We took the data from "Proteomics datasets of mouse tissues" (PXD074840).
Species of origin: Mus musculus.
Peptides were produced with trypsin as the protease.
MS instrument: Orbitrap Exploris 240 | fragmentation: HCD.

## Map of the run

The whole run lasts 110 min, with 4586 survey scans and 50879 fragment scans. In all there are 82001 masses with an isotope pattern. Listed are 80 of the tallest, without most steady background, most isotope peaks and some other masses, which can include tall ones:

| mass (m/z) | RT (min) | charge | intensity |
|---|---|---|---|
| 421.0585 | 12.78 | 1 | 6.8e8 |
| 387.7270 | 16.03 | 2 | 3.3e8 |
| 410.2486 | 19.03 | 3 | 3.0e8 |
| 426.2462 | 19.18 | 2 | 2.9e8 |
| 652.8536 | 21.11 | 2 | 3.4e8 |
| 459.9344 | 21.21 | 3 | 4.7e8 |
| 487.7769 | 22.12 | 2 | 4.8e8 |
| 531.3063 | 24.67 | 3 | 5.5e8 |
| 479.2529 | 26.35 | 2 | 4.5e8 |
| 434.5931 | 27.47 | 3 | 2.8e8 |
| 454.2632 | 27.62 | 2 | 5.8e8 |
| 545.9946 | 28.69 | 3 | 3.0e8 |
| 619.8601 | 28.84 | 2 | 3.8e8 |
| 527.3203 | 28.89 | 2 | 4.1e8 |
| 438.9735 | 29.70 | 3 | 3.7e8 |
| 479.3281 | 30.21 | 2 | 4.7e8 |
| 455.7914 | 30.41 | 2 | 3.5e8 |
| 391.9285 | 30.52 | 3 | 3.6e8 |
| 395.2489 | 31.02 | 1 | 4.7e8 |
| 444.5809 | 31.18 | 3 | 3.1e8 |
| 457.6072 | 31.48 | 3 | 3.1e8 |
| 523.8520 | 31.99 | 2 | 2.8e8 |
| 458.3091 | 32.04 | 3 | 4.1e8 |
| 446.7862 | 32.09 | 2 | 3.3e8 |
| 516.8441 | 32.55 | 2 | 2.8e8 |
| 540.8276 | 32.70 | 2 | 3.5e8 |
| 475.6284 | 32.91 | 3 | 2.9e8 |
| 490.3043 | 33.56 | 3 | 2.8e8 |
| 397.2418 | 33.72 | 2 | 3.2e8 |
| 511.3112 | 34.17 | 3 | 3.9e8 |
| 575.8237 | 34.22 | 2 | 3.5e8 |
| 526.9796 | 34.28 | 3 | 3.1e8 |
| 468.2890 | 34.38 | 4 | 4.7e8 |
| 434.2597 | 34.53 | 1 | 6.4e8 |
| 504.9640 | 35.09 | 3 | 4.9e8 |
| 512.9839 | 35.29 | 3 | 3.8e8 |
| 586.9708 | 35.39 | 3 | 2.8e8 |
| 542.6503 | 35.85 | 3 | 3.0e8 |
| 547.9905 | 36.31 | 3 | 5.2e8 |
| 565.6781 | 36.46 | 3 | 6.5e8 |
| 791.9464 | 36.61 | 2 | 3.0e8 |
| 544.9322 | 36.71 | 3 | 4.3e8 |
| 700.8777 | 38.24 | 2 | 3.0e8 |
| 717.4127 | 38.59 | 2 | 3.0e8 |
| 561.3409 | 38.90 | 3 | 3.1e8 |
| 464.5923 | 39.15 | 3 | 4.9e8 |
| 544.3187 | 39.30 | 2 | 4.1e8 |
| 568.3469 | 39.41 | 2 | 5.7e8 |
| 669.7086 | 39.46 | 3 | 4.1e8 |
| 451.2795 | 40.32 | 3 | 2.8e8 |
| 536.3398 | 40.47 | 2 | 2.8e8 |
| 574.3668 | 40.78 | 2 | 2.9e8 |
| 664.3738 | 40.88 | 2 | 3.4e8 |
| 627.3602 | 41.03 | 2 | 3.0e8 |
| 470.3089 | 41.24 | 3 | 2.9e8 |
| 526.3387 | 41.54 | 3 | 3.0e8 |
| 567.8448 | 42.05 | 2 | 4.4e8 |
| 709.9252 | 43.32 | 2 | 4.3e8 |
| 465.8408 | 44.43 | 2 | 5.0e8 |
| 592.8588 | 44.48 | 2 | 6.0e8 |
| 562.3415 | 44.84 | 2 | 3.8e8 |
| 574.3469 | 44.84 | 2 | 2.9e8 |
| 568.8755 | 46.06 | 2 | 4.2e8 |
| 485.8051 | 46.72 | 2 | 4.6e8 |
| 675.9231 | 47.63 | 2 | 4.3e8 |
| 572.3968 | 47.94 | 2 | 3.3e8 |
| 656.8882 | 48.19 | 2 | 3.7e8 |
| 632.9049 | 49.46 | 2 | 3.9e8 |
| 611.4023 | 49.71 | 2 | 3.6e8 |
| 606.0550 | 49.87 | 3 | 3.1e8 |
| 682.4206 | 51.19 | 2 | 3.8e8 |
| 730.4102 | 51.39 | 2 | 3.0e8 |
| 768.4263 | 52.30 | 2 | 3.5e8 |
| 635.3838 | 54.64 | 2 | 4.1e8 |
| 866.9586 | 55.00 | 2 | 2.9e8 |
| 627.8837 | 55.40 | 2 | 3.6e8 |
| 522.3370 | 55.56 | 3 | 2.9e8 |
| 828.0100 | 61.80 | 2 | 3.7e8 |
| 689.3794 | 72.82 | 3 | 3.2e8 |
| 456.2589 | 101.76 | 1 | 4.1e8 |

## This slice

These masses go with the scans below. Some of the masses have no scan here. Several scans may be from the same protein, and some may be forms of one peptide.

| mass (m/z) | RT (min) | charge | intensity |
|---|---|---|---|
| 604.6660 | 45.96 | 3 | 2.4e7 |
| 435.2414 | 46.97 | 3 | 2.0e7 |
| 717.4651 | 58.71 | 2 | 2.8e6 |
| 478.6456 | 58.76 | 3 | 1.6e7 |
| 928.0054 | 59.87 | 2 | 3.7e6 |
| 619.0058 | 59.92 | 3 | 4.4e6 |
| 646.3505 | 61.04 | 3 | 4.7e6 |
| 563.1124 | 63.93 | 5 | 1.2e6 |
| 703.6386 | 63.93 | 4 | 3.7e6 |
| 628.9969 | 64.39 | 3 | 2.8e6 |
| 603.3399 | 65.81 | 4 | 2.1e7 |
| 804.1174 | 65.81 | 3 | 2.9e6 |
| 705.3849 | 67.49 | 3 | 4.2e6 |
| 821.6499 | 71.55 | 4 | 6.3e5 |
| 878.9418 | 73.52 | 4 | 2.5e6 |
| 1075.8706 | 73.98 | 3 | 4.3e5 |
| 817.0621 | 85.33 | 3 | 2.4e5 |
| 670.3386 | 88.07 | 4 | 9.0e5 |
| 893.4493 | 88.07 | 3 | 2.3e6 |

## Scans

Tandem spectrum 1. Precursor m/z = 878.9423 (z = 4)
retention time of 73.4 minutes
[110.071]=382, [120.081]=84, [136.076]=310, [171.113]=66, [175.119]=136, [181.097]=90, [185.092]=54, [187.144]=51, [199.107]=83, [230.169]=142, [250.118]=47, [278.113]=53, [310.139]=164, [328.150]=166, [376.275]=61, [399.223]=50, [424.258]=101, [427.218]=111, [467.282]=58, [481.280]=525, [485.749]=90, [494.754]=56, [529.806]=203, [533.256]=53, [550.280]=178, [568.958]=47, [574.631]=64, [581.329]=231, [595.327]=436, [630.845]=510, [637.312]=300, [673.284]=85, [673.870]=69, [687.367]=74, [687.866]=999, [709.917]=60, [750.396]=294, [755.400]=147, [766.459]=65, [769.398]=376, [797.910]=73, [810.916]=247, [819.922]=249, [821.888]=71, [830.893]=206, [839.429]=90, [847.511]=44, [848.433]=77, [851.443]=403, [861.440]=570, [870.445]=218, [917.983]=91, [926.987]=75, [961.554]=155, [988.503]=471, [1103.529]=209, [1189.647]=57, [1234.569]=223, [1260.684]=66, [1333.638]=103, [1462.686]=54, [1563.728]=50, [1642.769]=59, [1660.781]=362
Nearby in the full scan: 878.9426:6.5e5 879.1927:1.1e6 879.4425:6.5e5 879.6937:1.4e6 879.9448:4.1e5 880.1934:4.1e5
Peptide call: (+229.16)-MK(+229.16)ENPMANYTTIPTEVMDHTISPFMR
Posterior probability: 99%
Protein: Sulfotransferase (Sult1a1, E9QNL5)
Peak identities:
ion	m/z
imm H	110.07
imm F	120.08
imm Y	136.08
PT-CO internal	171.11
y1	175.12
PT-H2O internal	181.10
SP internal	185.09
PT internal	199.11
tag ion	230.17
NY-CO internal	250.12
NY internal	278.11
PTE-H2O internal	310.14
PTE internal	328.15
TISP internal	399.22
b3 2+	424.26
PTEV internal	427.22
b4 2+	481.28
y8-H2O 2+	485.75
y8 2+	494.75
b5 2+	529.81
y4-NH3	533.26
y4	550.28
b6 2+	595.33
b7 2+	630.85
y5	637.31
PTEVMD internal	673.28
b8 2+	687.87
y6	750.40
b9 2+	769.40
b10-H2O 2+	810.92
b10 2+	819.92
y14-H2O 2+	821.89
y14 2+	830.89
b3	847.51
y7	851.44
b11-H2O 2+	861.44
b11 2+	870.45
b12-H2O 2+	917.98
b12 2+	926.99
b4	961.55
y8	988.50
y9	1103.53
b6	1189.65
y10	1234.57
b7	1260.68
y11	1333.64
y12	1462.69
y13	1563.73
y14-H2O	1642.77
y14	1660.78

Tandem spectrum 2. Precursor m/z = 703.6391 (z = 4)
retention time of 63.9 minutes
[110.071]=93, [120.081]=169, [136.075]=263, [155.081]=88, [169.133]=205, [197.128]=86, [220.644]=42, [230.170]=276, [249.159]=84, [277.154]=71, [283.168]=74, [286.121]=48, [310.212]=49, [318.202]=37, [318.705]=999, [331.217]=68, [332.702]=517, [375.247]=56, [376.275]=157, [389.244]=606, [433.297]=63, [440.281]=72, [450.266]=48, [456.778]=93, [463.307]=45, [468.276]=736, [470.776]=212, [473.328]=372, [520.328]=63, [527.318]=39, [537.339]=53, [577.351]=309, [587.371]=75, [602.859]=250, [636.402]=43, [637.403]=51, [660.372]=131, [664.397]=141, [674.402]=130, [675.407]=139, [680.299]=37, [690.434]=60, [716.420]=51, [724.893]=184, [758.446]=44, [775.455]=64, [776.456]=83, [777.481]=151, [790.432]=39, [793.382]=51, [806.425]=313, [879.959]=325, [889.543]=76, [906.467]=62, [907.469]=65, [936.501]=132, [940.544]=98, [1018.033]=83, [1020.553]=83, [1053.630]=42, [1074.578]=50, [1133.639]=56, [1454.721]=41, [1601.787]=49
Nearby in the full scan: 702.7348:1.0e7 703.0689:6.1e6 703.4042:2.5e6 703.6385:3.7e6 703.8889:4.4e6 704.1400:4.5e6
Peptide call: (+229.16)-THPVLYLFYEDMK(+229.16)ENPK(+229.16)
Posterior probability: 99%
Protein: Sulfotransferase (Sult1a1, E9QNL5)
Peak identities:
ion	m/z
imm H	110.07
imm F	120.08
imm Y	136.08
PV-CO internal	169.13
PV internal	197.13
tag ion	230.17
LY-CO internal	249.16
LY internal	277.15
b3 2+	283.17
PVL internal	310.21
b1	331.22
b4 2+	332.70
y1	376.28
b5 2+	389.24
a2	440.28
b2-H2O	450.27
b2	468.28
b6 2+	470.78
y2	473.33
b7 2+	527.32
y5 2+	537.34
y3	587.37
y6 2+	602.86
a4	636.40
y7 2+	660.37
b4	664.40
y4	716.42
y8 2+	724.89
b5	777.48
y9 2+	806.43
y10 2+	879.96
y11 2+	936.50
b6	940.54
y12 2+	1018.03
b7	1053.63
y13 2+	1074.58

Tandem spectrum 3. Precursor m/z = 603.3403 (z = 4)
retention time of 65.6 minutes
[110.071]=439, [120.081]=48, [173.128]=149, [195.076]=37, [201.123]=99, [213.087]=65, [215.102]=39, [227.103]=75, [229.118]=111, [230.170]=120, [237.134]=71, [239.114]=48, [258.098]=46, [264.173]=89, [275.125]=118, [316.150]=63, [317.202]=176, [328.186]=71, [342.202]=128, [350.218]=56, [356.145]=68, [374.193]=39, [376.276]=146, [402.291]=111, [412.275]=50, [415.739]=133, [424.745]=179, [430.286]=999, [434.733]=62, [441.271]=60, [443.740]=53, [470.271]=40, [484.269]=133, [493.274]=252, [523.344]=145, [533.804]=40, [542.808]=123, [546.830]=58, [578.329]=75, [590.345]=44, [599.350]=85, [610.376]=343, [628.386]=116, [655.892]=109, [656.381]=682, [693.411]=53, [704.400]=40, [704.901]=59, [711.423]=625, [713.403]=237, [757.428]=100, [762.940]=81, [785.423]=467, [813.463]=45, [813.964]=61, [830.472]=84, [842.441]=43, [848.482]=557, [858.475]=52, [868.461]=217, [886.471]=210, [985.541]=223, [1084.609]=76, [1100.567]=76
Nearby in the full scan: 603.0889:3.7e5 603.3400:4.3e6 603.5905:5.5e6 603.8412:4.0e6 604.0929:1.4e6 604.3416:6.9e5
Peptide call: (+229.16)-SLPEETVDLIVHHTSFK(+229.16)
Posterior probability: 99%
Protein: Sulfotransferase (Sult1a1, E9QNL5)
Peak identities:
ion	m/z
imm H	110.07
imm F	120.08
TV-CO internal	173.13
TV internal	201.12
VD internal	215.10
PE internal	227.10
DL internal	229.12
tag ion	230.17
VH internal	237.13
HT internal	239.11
HH internal	275.13
TVD internal	316.15
b1	317.20
VDL internal	328.19
DLI internal	342.20
IVH internal	350.22
PEE internal	356.15
VHH internal	374.19
y1	376.28
a2	402.29
b2-H2O	412.28
y5-H2O 2+	415.74
y5 2+	424.75
b2	430.29
VDLI internal	441.27
y6-H2O 2+	484.27
y6 2+	493.27
y2	523.34
y7-H2O 2+	533.80
y7 2+	542.81
y8-H2O 2+	590.35
y8 2+	599.35
y3	610.38
a4	628.39
y9 2+	655.89
b4	656.38
y4-H2O	693.41
y10-H2O 2+	704.40
y10-H2O 2+ M+1	704.90
y4	711.42
y10 2+	713.40
a5	757.43
y11 2+	762.94
b5	785.42
y12 2+	813.46
y12 2+ M+1	813.96
y5-H2O	830.47
y5	848.48
a6	858.48
b6-H2O	868.46
b6	886.47
b7	985.54
y7	1084.61
b8	1100.57

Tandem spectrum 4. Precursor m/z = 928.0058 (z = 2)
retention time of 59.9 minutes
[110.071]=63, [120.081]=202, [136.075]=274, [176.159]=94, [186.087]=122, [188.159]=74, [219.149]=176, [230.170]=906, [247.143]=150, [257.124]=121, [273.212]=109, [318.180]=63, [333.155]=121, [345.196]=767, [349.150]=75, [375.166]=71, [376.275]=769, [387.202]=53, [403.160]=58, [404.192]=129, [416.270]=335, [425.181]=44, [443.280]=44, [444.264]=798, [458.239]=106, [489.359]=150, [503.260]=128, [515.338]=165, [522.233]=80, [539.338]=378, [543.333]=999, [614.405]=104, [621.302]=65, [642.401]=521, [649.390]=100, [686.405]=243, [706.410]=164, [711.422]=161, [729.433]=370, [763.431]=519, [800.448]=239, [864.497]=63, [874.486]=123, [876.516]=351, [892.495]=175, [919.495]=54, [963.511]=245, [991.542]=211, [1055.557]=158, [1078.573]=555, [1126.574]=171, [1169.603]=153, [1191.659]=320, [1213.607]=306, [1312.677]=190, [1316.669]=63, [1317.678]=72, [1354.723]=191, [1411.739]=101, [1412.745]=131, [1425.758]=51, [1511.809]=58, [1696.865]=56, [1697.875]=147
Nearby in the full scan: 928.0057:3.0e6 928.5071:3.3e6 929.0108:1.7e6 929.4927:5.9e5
Peptide call: (+229.16)-DVVVSYYNFYK(+229.16)
Posterior probability: 99%
Protein: Sulfotransferase (Sult1a1, E9QNL5)
Peak identities:
ion	m/z
imm F	120.08
imm Y	136.08
tag ion	230.17
b1	345.20
y1	376.28
a2	416.27
YNF internal	425.18
b2	444.26
a3	515.34
y2	539.34
b3	543.33
a4	614.41
b4	642.40
y3	686.41
b5-H2O	711.42
b5	729.43
y4	800.45
a6	864.50
b6-H2O	874.49
b6	892.50
precursor-NH3 2+	919.50
y5	963.51
b7	1055.56
y6	1126.57
b8	1169.60
y7	1213.61
y8	1312.68
b9	1316.67
b9 M+1	1317.68
y9	1411.74
y9 M+1	1412.75

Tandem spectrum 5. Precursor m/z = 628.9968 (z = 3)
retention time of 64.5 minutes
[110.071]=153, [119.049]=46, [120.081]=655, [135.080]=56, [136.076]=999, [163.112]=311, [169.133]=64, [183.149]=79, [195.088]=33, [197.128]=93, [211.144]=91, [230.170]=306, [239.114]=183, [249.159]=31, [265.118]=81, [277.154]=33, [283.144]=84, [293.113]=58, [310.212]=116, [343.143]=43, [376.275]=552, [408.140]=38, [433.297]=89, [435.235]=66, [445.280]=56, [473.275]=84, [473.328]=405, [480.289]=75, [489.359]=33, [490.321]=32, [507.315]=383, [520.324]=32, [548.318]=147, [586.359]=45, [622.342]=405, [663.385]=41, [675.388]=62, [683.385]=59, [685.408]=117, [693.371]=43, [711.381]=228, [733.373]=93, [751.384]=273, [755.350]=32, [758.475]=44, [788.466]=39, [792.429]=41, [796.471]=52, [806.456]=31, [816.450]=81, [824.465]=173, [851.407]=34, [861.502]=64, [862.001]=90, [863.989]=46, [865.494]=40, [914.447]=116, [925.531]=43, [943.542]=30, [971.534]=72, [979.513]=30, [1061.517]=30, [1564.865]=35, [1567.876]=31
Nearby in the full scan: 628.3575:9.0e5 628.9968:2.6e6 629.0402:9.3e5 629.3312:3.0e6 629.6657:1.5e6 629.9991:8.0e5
Peptide call: THPVLYLFYEDMK(+229.16)
Posterior probability: 99%
Protein: Sulfotransferase (Sult1a1, E9QNL5)
Peak identities:
ion	m/z
imm H	110.07
imm F	120.08
imm Y	136.08
PV-CO internal	169.13
PV internal	197.13
tag ion	230.17
b2	239.11
LY-CO internal	249.16
YE-CO internal	265.12
LY internal	277.15
YE internal	293.11
PVL internal	310.21
y1	376.28
YED internal	408.14
b4	435.24
PVLY internal	473.28
y2	507.32
a5	520.32
b5	548.32
PVLYL internal	586.36
y3	622.34
a6	683.39
b6-H2O	693.37
b6	711.38
y4-H2O	733.37
y4	751.38
b12 2+	755.35
a7	796.47
b7-H2O	806.46
b7	824.47
y5	914.45
a8	943.54
b8	971.53
y6	1061.52

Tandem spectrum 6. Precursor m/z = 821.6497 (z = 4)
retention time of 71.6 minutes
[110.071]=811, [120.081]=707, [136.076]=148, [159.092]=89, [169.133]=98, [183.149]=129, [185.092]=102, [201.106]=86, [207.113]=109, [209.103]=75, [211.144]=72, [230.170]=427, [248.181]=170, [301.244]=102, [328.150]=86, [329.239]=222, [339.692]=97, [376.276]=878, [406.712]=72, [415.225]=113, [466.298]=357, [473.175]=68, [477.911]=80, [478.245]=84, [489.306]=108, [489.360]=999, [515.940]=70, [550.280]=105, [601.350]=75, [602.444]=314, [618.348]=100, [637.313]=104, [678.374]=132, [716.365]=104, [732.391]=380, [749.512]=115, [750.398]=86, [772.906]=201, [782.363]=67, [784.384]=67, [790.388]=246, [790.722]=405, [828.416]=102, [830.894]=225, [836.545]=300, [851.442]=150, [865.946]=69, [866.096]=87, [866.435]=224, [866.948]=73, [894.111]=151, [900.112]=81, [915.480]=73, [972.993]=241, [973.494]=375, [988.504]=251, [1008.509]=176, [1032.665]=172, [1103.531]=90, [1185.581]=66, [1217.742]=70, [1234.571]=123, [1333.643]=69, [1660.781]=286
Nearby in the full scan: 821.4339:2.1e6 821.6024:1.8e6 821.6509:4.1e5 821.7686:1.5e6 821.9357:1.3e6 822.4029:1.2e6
Against scan 1, this peptide measures about 229.17 Da lighter. Shared peaks include that scan's y6, y7, y8, y9, y10, y11, y14 and y14 2+. Shifted by that mass, divided by the ion's charge: scan 1's b3 to 618.35, b4 to 732.39, b5 2+ to 415.23.
Peptide call: MK(+229.16)ENPMANYTTIPTEVMDHTISPFMR
Posterior probability: 99%
Protein: Sulfotransferase (Sult1a1, E9QNL5)
Peak identities:
ion	m/z
imm H	110.07
imm F	120.08
imm Y	136.08
tag ion	230.17
PTE internal	328.15
b5-NH3 2+	406.71
b5 2+	415.23
b2	489.31
y4	550.28
K(+229.16)EN internal	601.35
b3	618.35
y5	637.31
b4	732.39
y6	750.40
y13 2+	782.36
y14 2+	830.89
y7	851.44
y8	988.50
y9	1103.53
y10	1234.57
y11	1333.64
y14	1660.78

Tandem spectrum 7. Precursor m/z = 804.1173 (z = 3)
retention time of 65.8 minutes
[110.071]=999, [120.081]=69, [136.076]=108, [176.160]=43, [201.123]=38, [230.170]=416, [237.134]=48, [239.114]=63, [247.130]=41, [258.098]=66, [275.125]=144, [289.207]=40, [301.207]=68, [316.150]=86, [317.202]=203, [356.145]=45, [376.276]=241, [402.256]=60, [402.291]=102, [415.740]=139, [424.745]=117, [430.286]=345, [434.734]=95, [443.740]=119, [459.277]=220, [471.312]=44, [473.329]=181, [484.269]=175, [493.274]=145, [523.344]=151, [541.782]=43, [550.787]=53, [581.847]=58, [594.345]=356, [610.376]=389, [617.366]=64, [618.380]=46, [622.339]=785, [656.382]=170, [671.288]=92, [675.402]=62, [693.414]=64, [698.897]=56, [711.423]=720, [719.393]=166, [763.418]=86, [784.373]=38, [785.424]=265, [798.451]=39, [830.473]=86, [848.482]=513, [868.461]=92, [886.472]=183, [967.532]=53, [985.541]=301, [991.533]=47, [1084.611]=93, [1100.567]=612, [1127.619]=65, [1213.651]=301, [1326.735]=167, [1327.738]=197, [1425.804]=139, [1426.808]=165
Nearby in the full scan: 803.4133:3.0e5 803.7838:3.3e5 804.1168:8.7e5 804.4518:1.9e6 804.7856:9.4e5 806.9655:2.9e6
The same neutral mass as scan 3, in a different charge state and at about the same time. Recurring here: scan 3's y1, y2, y3, y4, y5, y5 2+, y6 2+ and y7.
Peptide call: (+229.16)-SLPEETVDLIVHHTSFK(+229.16)
Posterior probability: 99%
Protein: Sulfotransferase (Sult1a1, E9QNL5)
Peak identities:
ion	m/z
imm H	110.07
imm F	120.08
TV internal	201.12
tag ion	230.17
VH internal	237.13
HT internal	239.11
HH-CO internal	247.13
HH internal	275.13
a1	289.21
TVD internal	316.15
b1	317.20
PEE internal	356.15
y1	376.28
a2	402.29
y5-H2O 2+	415.74
y5 2+	424.75
b2	430.29
y6-H2O 2+	484.27
y6 2+	493.27
y2	523.34
y3	610.38
b4	656.38
PEETVD internal	671.29
y4-H2O	693.41
y4	711.42
b5	785.42
y5-H2O	830.47
y5	848.48
b6-H2O	868.46
b6	886.47
b7-H2O	967.53
b7	985.54
y7	1084.61
b8	1100.57
b9	1213.65
b10	1326.74
b10 M+1	1327.74
b11	1425.80
b11 M+1	1426.81

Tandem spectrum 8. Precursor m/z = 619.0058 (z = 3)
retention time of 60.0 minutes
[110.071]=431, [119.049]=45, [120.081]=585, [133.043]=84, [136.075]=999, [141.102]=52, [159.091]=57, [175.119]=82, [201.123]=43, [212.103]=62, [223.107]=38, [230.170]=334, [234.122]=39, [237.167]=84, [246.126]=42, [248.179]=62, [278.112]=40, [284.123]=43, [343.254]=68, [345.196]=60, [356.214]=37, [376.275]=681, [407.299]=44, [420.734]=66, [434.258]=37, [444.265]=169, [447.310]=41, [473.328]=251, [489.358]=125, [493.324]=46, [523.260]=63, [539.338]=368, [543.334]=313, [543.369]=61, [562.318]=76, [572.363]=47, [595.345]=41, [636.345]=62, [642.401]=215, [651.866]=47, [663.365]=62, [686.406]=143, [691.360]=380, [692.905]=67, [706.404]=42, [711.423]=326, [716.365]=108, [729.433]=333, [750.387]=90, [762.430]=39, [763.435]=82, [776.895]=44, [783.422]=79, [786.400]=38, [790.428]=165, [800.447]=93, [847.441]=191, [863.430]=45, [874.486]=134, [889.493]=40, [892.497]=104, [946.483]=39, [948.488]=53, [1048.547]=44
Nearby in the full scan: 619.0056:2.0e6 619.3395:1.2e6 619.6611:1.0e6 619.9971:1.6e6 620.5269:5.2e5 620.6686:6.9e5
The same neutral mass as scan 4, in a different charge state and at about the same time. Shared peaks include scan 4's b3, b4, b5, b6, y1, y2, y3 and y4.
Peptide call: (+229.16)-DVVVSYYNFYK(+229.16)
Posterior probability: 99%
Protein: Sulfotransferase (Sult1a1, E9QNL5)
Peak identities:
ion	m/z
imm F	120.08
imm Y	136.08
tag ion	230.17
YN internal	278.11
b1	345.20
y1	376.28
b2	444.27
y2	539.34
b3	543.33
b4	642.40
y3	686.41
b5-H2O	711.42
b5	729.43
y4-NH3	783.42
y4	800.45
b6-H2O	874.49
b6	892.50
y5-NH3	946.48

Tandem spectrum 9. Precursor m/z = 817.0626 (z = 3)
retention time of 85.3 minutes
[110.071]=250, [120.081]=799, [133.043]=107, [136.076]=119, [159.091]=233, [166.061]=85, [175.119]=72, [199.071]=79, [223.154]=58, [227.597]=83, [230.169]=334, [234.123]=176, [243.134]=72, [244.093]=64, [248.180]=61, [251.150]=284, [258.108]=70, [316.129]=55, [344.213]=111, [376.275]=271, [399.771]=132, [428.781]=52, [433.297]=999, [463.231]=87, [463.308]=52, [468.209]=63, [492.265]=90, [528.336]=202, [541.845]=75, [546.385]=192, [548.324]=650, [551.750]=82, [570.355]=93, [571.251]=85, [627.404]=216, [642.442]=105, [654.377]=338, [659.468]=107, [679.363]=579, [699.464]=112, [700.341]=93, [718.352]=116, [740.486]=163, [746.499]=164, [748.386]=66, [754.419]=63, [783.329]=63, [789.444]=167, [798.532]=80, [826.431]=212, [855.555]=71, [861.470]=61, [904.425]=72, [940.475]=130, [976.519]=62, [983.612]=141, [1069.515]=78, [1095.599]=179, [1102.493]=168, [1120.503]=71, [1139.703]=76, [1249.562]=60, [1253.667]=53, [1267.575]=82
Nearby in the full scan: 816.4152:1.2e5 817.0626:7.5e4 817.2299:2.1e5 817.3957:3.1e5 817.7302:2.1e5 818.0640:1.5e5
Peptide call: LHPDPGTWESFLENFMDGK(+229.16)
Posterior probability: 99%
Protein: Sulfotransferase (Sult1a1, E9QNL5)
Peak identities:
ion	m/z
imm H	110.07
imm F	120.08
imm W	159.09
a2	223.15
tag ion	230.17
LE internal	243.13
EN internal	244.09
b2	251.15
WE internal	316.13
y1	376.28
y2	433.30
b4	463.23
PDPGT internal	468.21
y3	548.32
b10-H2O 2+	551.75
PGTWE internal	571.25
y4	679.36
b7-H2O	700.34
b7	718.35
y5	826.43
b8	904.43
y6	940.48
y7	1069.52
b10-H2O	1102.49
b10	1120.50
b11-H2O	1249.56
b11	1267.58

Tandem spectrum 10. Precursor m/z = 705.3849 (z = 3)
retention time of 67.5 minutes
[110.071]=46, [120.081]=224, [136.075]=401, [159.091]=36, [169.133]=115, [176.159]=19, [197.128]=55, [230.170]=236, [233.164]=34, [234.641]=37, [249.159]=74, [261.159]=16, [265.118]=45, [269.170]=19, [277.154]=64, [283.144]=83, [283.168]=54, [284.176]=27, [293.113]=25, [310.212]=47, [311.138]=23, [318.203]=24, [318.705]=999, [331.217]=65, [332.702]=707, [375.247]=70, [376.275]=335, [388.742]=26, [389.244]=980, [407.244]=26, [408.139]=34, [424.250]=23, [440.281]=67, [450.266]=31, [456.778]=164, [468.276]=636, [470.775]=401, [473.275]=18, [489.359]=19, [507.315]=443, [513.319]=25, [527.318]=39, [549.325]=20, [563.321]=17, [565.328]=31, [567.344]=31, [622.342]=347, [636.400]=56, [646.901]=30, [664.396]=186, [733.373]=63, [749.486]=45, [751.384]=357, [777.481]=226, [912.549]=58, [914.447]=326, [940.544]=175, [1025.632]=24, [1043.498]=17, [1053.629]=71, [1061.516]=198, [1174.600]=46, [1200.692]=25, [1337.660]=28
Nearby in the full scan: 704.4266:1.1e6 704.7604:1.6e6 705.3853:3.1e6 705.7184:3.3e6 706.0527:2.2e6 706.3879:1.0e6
Against scan 5, this peptide measures about 229.16 Da heavier. Shared peaks include that scan's y1, y2, y3, y4, y5 and y6. Shifted by that mass: scan 5's b2 to 468.28, b4 to 664.40, b5 to 777.48, b6 to 940.54, b7 to 1053.63.
Peptide call: (+229.16)-THPVLYLFYEDMK(+229.16)
Posterior probability: 99%
Protein: Sulfotransferase (Sult1a1, E9QNL5)
Peak identities:
ion	m/z
imm H	110.07
imm F	120.08
imm Y	136.08
PV-CO internal	169.13
PV internal	197.13
tag ion	230.17
LF-CO internal	233.16
b2 2+	234.64
LY-CO internal	249.16
LF internal	261.16
YE-CO internal	265.12
LY internal	277.15
FY-CO internal	283.14
b3 2+	283.17
YE internal	293.11
PVL internal	310.21
FY internal	311.14
b1	331.22
b4 2+	332.70
y1	376.28
b5 2+	389.24
YED internal	408.14
a2	440.28
b2-H2O	450.27
b2	468.28
b6 2+	470.78
PVLY internal	473.28
y2	507.32
b7 2+	527.32
b3	565.33
y3	622.34
a4	636.40
b4	664.40
y4-H2O	733.37
a5	749.49
y4	751.38
b5	777.48
a6	912.55
y5	914.45
b6	940.54
a7	1025.63
y6-H2O	1043.50
b7	1053.63
y6	1061.52
y7	1174.60
b8	1200.69
y8	1337.66

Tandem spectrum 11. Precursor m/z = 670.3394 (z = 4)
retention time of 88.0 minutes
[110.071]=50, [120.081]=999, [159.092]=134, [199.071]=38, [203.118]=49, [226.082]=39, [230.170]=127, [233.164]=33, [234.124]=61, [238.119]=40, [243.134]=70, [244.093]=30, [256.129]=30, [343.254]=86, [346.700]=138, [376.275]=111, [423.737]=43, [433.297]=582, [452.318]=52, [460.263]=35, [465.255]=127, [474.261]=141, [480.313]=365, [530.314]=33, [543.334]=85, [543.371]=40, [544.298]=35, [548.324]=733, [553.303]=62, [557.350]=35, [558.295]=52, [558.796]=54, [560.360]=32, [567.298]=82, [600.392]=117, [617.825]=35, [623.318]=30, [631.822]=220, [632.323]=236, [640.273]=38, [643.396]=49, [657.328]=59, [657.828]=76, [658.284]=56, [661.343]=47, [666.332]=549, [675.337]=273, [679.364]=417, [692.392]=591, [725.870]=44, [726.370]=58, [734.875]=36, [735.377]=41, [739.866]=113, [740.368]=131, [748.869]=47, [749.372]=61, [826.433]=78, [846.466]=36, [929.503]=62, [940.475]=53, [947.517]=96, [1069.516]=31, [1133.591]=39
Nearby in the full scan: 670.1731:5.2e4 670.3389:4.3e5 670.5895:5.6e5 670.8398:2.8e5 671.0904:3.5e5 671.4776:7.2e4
Against scan 9, this peptide measures about 229.16 Da heavier. The peaks in common include scan 9's y1, y2, y3, y4, y5, y6 and y7. Shifted by that mass: that scan's b2 to 480.31, b4 to 692.39, b7 to 947.52, b8 to 1133.59.
Peptide call: (+229.16)-LHPDPGTWESFLENFMDGK(+229.16)
Posterior probability: 99%
Protein: Sulfotransferase (Sult1a1, E9QNL5)
Peak identities:
ion	m/z
imm H	110.07
imm F	120.08
imm W	159.09
EN-H2O internal	226.08
tag ion	230.17
PGT-H2O internal	238.12
LE internal	243.13
EN internal	244.09
PGT internal	256.13
b1	343.25
b4 2+	346.70
y1	376.28
b6 2+	423.74
y2	433.30
a2	452.32
b7-H2O 2+	465.26
b7 2+	474.26
b2	480.31
y3-H2O	530.31
y3	548.32
b8-H2O 2+	558.30
b8-H2O 2+ M+1	558.80
b8 2+	567.30
b9 2+	631.82
b9 2+ M+1	632.32
PGTWES internal	658.28
b10-H2O 2+	666.33
b10 2+	675.34
y4	679.36
b4	692.39
b11-H2O 2+	739.87
b11-H2O 2+ M+1	740.37
b11 2+	748.87
b11 2+ M+1	749.37
y5	826.43
b6	846.47
b7-H2O	929.50
y6	940.48
b7	947.52
y7	1069.52
b8	1133.59

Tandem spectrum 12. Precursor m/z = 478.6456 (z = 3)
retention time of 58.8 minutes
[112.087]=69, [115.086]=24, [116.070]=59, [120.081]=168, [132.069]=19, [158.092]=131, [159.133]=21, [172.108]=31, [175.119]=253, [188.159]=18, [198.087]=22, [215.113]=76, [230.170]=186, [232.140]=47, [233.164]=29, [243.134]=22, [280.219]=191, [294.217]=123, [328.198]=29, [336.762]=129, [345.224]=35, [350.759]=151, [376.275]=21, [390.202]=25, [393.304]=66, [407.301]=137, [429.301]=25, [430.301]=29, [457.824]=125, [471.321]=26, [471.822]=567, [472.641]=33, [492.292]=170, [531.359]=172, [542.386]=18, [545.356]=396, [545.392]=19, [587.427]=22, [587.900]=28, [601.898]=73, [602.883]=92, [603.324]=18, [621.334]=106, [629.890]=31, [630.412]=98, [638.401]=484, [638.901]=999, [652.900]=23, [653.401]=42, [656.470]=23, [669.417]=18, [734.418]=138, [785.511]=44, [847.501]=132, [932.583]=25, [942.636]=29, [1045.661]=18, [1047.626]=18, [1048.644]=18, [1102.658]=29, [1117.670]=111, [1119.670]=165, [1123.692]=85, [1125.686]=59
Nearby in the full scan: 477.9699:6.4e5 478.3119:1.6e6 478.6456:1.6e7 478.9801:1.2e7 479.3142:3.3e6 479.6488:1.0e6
Peptide call: (+229.16)-K(+229.16)ILEFLGR
Posterior probability: 99%
Protein: Sulfotransferase (Sult1a1, E9QNL5)
Peak identities:
ion	m/z
imm R-NH3	112.09
imm F	120.08
y1-NH3	158.09
y1	175.12
y2-NH3	215.11
tag ion	230.17
y2	232.14
LE internal	243.13
b1 2+	294.22
y3-NH3	328.20
y3	345.22
b2 2+	350.76
LEF internal	390.20
b3 2+	407.30
b4 2+	471.82
precursor-H2O 3+	472.64
y4	492.29
b5 2+	545.36
b1	587.43
b6 2+	601.90
y5-H2O	603.32
y5	621.33
b7 2+	630.41
y6	734.42
y7	847.50
b4	942.64

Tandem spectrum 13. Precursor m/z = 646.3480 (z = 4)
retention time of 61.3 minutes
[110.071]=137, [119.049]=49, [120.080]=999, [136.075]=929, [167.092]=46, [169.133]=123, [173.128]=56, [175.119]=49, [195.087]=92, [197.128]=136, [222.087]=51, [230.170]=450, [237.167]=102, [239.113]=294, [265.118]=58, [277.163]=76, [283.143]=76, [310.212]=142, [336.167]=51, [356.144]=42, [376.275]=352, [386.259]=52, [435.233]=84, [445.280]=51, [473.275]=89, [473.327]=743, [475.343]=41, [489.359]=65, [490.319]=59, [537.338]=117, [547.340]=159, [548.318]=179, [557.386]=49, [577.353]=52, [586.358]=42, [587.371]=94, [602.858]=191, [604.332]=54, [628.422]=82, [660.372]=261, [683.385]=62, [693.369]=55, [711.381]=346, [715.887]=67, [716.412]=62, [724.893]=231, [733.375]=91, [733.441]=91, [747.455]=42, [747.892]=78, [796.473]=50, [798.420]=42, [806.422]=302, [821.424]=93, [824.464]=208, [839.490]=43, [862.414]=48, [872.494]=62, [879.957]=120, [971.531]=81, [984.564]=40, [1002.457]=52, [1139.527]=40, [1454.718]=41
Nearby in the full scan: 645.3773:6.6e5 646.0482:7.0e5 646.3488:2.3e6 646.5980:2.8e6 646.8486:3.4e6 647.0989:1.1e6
Against scan 2, this peptide measures about 229.16 Da lighter. Shared peaks include that scan's y3, y4, y5 2+, y6 2+, y7 2+, y8 2+, y9 2+ and y10 2+. Moved by the same mass: scan 2's b2 to 239.11, b4 to 435.23, b5 to 548.32, b6 to 711.38, b7 to 824.46.
Peptide call: THPVLYLFYEDMK(+229.16)ENPK(+229.16)
Posterior probability: 99%
Protein: Sulfotransferase (Sult1a1, E9QNL5)
Peak identities:
ion	m/z
imm H	110.07
imm F	120.08
imm Y	136.08
PV-CO internal	169.13
PV internal	197.13
tag ion	230.17
y2 2+	237.17
b2	239.11
PVL internal	310.21
b3	336.17
y1	376.28
b4	435.23
PVLY internal	473.28
y2	473.33
y5 2+	537.34
b5	548.32
PVLYL internal	586.36
y3	587.37
y6 2+	602.86
DMK(+229.16) internal	604.33
y7 2+	660.37
a6	683.39
b6-H2O	693.37
b6	711.38
y8-H2O 2+	715.89
y4	716.41
y8 2+	724.89
EDMK(+229.16) internal	733.38
a7	796.47
y9 2+	806.42
b7	824.46
y10 2+	879.96
b8	971.53

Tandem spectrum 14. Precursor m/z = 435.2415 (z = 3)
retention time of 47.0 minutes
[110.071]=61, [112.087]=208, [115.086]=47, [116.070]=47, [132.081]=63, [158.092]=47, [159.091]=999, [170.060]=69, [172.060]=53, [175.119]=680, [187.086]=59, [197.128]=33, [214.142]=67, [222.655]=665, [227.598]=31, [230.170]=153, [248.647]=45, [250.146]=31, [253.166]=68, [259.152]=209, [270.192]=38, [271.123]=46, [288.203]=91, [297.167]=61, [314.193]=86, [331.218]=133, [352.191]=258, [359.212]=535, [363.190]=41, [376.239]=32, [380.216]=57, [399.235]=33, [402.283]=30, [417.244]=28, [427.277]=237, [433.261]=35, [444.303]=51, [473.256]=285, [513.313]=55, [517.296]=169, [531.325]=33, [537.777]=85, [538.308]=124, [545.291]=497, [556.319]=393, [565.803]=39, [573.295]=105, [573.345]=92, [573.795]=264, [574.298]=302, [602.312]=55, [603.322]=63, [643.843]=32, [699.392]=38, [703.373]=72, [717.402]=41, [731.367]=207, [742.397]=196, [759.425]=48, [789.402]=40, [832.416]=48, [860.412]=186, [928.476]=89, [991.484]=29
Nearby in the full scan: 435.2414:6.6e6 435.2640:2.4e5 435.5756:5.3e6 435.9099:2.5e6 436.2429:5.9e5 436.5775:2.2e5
Peptide call: (+229.16)-EWWELRR
Posterior probability: 99%
Protein: Sulfotransferase (Sult1a1, E9QNL5)
Peak identities:
ion	m/z
imm R-NH3	112.09
y1-NH3	158.09
imm W	159.09
y1	175.12
y3-NH3 2+	214.14
y3 2+	222.66
tag ion	230.17
LR internal	270.19
y2-NH3	314.19
y2	331.22
b1	359.21
y5 2+	380.22
ELR internal	399.24
y3-NH3	427.28
y3	444.30
y6 2+	473.26
a2	517.30
b2	545.29
y4-NH3	556.32
y4	573.35
a3	703.37
b3	731.37
y5-NH3	742.40
y5	759.43
a4	832.42
b4	860.41
y6-NH3	928.48

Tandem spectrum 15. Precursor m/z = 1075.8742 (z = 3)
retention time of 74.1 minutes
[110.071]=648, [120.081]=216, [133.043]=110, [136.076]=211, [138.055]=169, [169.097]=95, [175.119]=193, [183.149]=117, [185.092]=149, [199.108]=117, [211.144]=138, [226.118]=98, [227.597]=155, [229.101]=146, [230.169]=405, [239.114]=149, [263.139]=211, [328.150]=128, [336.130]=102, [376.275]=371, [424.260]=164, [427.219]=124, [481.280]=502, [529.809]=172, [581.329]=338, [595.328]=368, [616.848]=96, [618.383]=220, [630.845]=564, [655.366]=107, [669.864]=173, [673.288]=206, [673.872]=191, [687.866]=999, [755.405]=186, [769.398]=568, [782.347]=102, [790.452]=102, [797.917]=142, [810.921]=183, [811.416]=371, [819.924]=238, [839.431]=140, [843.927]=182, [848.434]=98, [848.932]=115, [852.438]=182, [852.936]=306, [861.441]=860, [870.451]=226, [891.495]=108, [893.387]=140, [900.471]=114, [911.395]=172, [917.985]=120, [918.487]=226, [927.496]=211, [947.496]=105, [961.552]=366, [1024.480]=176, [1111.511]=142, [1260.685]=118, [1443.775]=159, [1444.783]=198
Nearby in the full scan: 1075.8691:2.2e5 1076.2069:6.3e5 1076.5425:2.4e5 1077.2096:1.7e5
Relative to scan 1, this peptide measures about 287.14 Da lighter. The peaks in common include scan 1's b5 2+, b6 2+, b7, b7 2+, b8 2+, b9 2+, b10 2+ and b11 2+. Moved by the same mass: that scan's y4 to 263.14 (y2 here).
Peptide call: (+229.16)-MK(+229.16)ENPMANYTTIPTEVMDHTISPF
Posterior probability: 90%
Protein: Sulfotransferase (Sult1a1, E9QNL5)
Peak identities:
ion	m/z
imm H	110.07
imm F	120.08
imm Y	136.08
IP-CO internal	183.15
SP internal	185.09
PT internal	199.11
IP internal	211.14
PM internal	229.10
tag ion	230.17
HT internal	239.11
y2	263.14
PTE internal	328.15
b3 2+	424.26
PTEV internal	427.22
b4 2+	481.28
b5 2+	529.81
b6 2+	595.33
b7 2+	630.85
PTEVMD internal	673.29
b8 2+	687.87
b9 2+	769.40
b10-H2O 2+	810.92
b10-NH3 2+	811.42
b10 2+	819.92
b11-H2O 2+	861.44
b11 2+	870.45
b12-H2O 2+	917.99
b12-NH3 2+	918.49
b4	961.55
b7	1260.69

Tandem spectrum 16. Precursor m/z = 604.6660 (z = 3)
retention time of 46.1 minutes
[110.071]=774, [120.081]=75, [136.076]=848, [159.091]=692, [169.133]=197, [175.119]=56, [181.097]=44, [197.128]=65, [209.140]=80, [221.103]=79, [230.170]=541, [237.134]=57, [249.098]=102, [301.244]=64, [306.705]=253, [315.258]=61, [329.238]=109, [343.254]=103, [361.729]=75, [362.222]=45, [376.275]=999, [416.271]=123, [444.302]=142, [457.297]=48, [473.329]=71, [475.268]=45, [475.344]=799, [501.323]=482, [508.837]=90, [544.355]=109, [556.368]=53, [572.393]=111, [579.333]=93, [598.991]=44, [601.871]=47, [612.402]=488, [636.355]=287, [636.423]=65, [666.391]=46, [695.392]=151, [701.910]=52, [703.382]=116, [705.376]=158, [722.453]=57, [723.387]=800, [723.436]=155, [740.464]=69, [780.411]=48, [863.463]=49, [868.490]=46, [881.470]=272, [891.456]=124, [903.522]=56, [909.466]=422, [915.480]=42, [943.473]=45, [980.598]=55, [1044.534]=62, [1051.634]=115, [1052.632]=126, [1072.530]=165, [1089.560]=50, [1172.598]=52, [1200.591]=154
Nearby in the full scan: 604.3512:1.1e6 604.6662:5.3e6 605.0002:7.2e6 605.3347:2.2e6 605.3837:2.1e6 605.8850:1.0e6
Peptide call: (+229.16)-VSYGSWYQHVK(+229.16)
Posterior probability: 99%
Protein: Sulfotransferase (Sult1a1, E9QNL5)
Peak identities:
ion	m/z
imm H	110.07
imm Y	136.08
imm W	159.09
HV-CO internal	209.14
tag ion	230.17
HV internal	237.13
a1	301.24
y3 2+	306.71
b1	329.24
y4-NH3 2+	362.22
y1	376.28
b2	416.27
y2	475.34
b3	579.33
precursor-NH3 3+	598.99
y3	612.40
b4	636.36
a5	695.39
b5-H2O	705.38
y4-H2O	722.45
b5	723.39
y4-NH3	723.44
y4	740.46
a6	881.47
b6-H2O	891.46
y5	903.52
b6	909.47
a7	1044.53
b7	1072.53
a8	1172.60
b8	1200.59

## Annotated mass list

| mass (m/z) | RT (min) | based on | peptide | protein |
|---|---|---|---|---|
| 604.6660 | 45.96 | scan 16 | (+229.16)-VSYGSWYQHVK(+229.16) | Sult1a1 |
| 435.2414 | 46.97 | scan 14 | (+229.16)-EWWELRR | Sult1a1 |
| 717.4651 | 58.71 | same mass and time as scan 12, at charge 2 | (+229.16)-K(+229.16)ILEFLGR | Sult1a1 |
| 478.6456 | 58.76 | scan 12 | (+229.16)-K(+229.16)ILEFLGR | Sult1a1 |
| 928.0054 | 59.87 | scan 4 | (+229.16)-DVVVSYYNFYK(+229.16) | Sult1a1 |
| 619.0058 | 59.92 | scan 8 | (+229.16)-DVVVSYYNFYK(+229.16) | Sult1a1 |
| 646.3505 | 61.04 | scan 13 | THPVLYLFYEDMK(+229.16)ENPK(+229.16) | Sult1a1 |
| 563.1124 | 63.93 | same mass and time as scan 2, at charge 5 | (+229.16)-THPVLYLFYEDMK(+229.16)ENPK(+229.16) | Sult1a1 |
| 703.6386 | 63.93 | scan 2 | (+229.16)-THPVLYLFYEDMK(+229.16)ENPK(+229.16) | Sult1a1 |
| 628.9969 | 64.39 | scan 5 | THPVLYLFYEDMK(+229.16) | Sult1a1 |
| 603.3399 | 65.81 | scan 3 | (+229.16)-SLPEETVDLIVHHTSFK(+229.16) | Sult1a1 |
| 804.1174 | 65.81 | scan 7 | (+229.16)-SLPEETVDLIVHHTSFK(+229.16) | Sult1a1 |
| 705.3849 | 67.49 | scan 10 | (+229.16)-THPVLYLFYEDMK(+229.16) | Sult1a1 |
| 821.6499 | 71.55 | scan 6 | MK(+229.16)ENPMANYTTIPTEVMDHTISPFMR | Sult1a1 |
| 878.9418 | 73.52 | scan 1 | (+229.16)-MK(+229.16)ENPMANYTTIPTEVMDHTISPFMR | Sult1a1 |
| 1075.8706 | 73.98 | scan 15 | (+229.16)-MK(+229.16)ENPMANYTTIPTEVMDHTISPF | Sult1a1 |
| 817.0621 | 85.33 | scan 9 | LHPDPGTWESFLENFMDGK(+229.16) | Sult1a1 |
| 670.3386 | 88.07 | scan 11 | (+229.16)-LHPDPGTWESFLENFMDGK(+229.16) | Sult1a1 |
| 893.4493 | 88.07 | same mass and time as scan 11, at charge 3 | (+229.16)-LHPDPGTWESFLENFMDGK(+229.16) | Sult1a1 |

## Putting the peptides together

- Scans 1, 2, 3, 4, 5, 6, 7, 8, 9, 10, 11, 12, 13, 14, 15 and 16: 10 peptides of Sulfotransferase (Sult1a1, E9QNL5). These scans cover residues 137-147, 151-204, 209-233 and 235-260 of its 298 residues.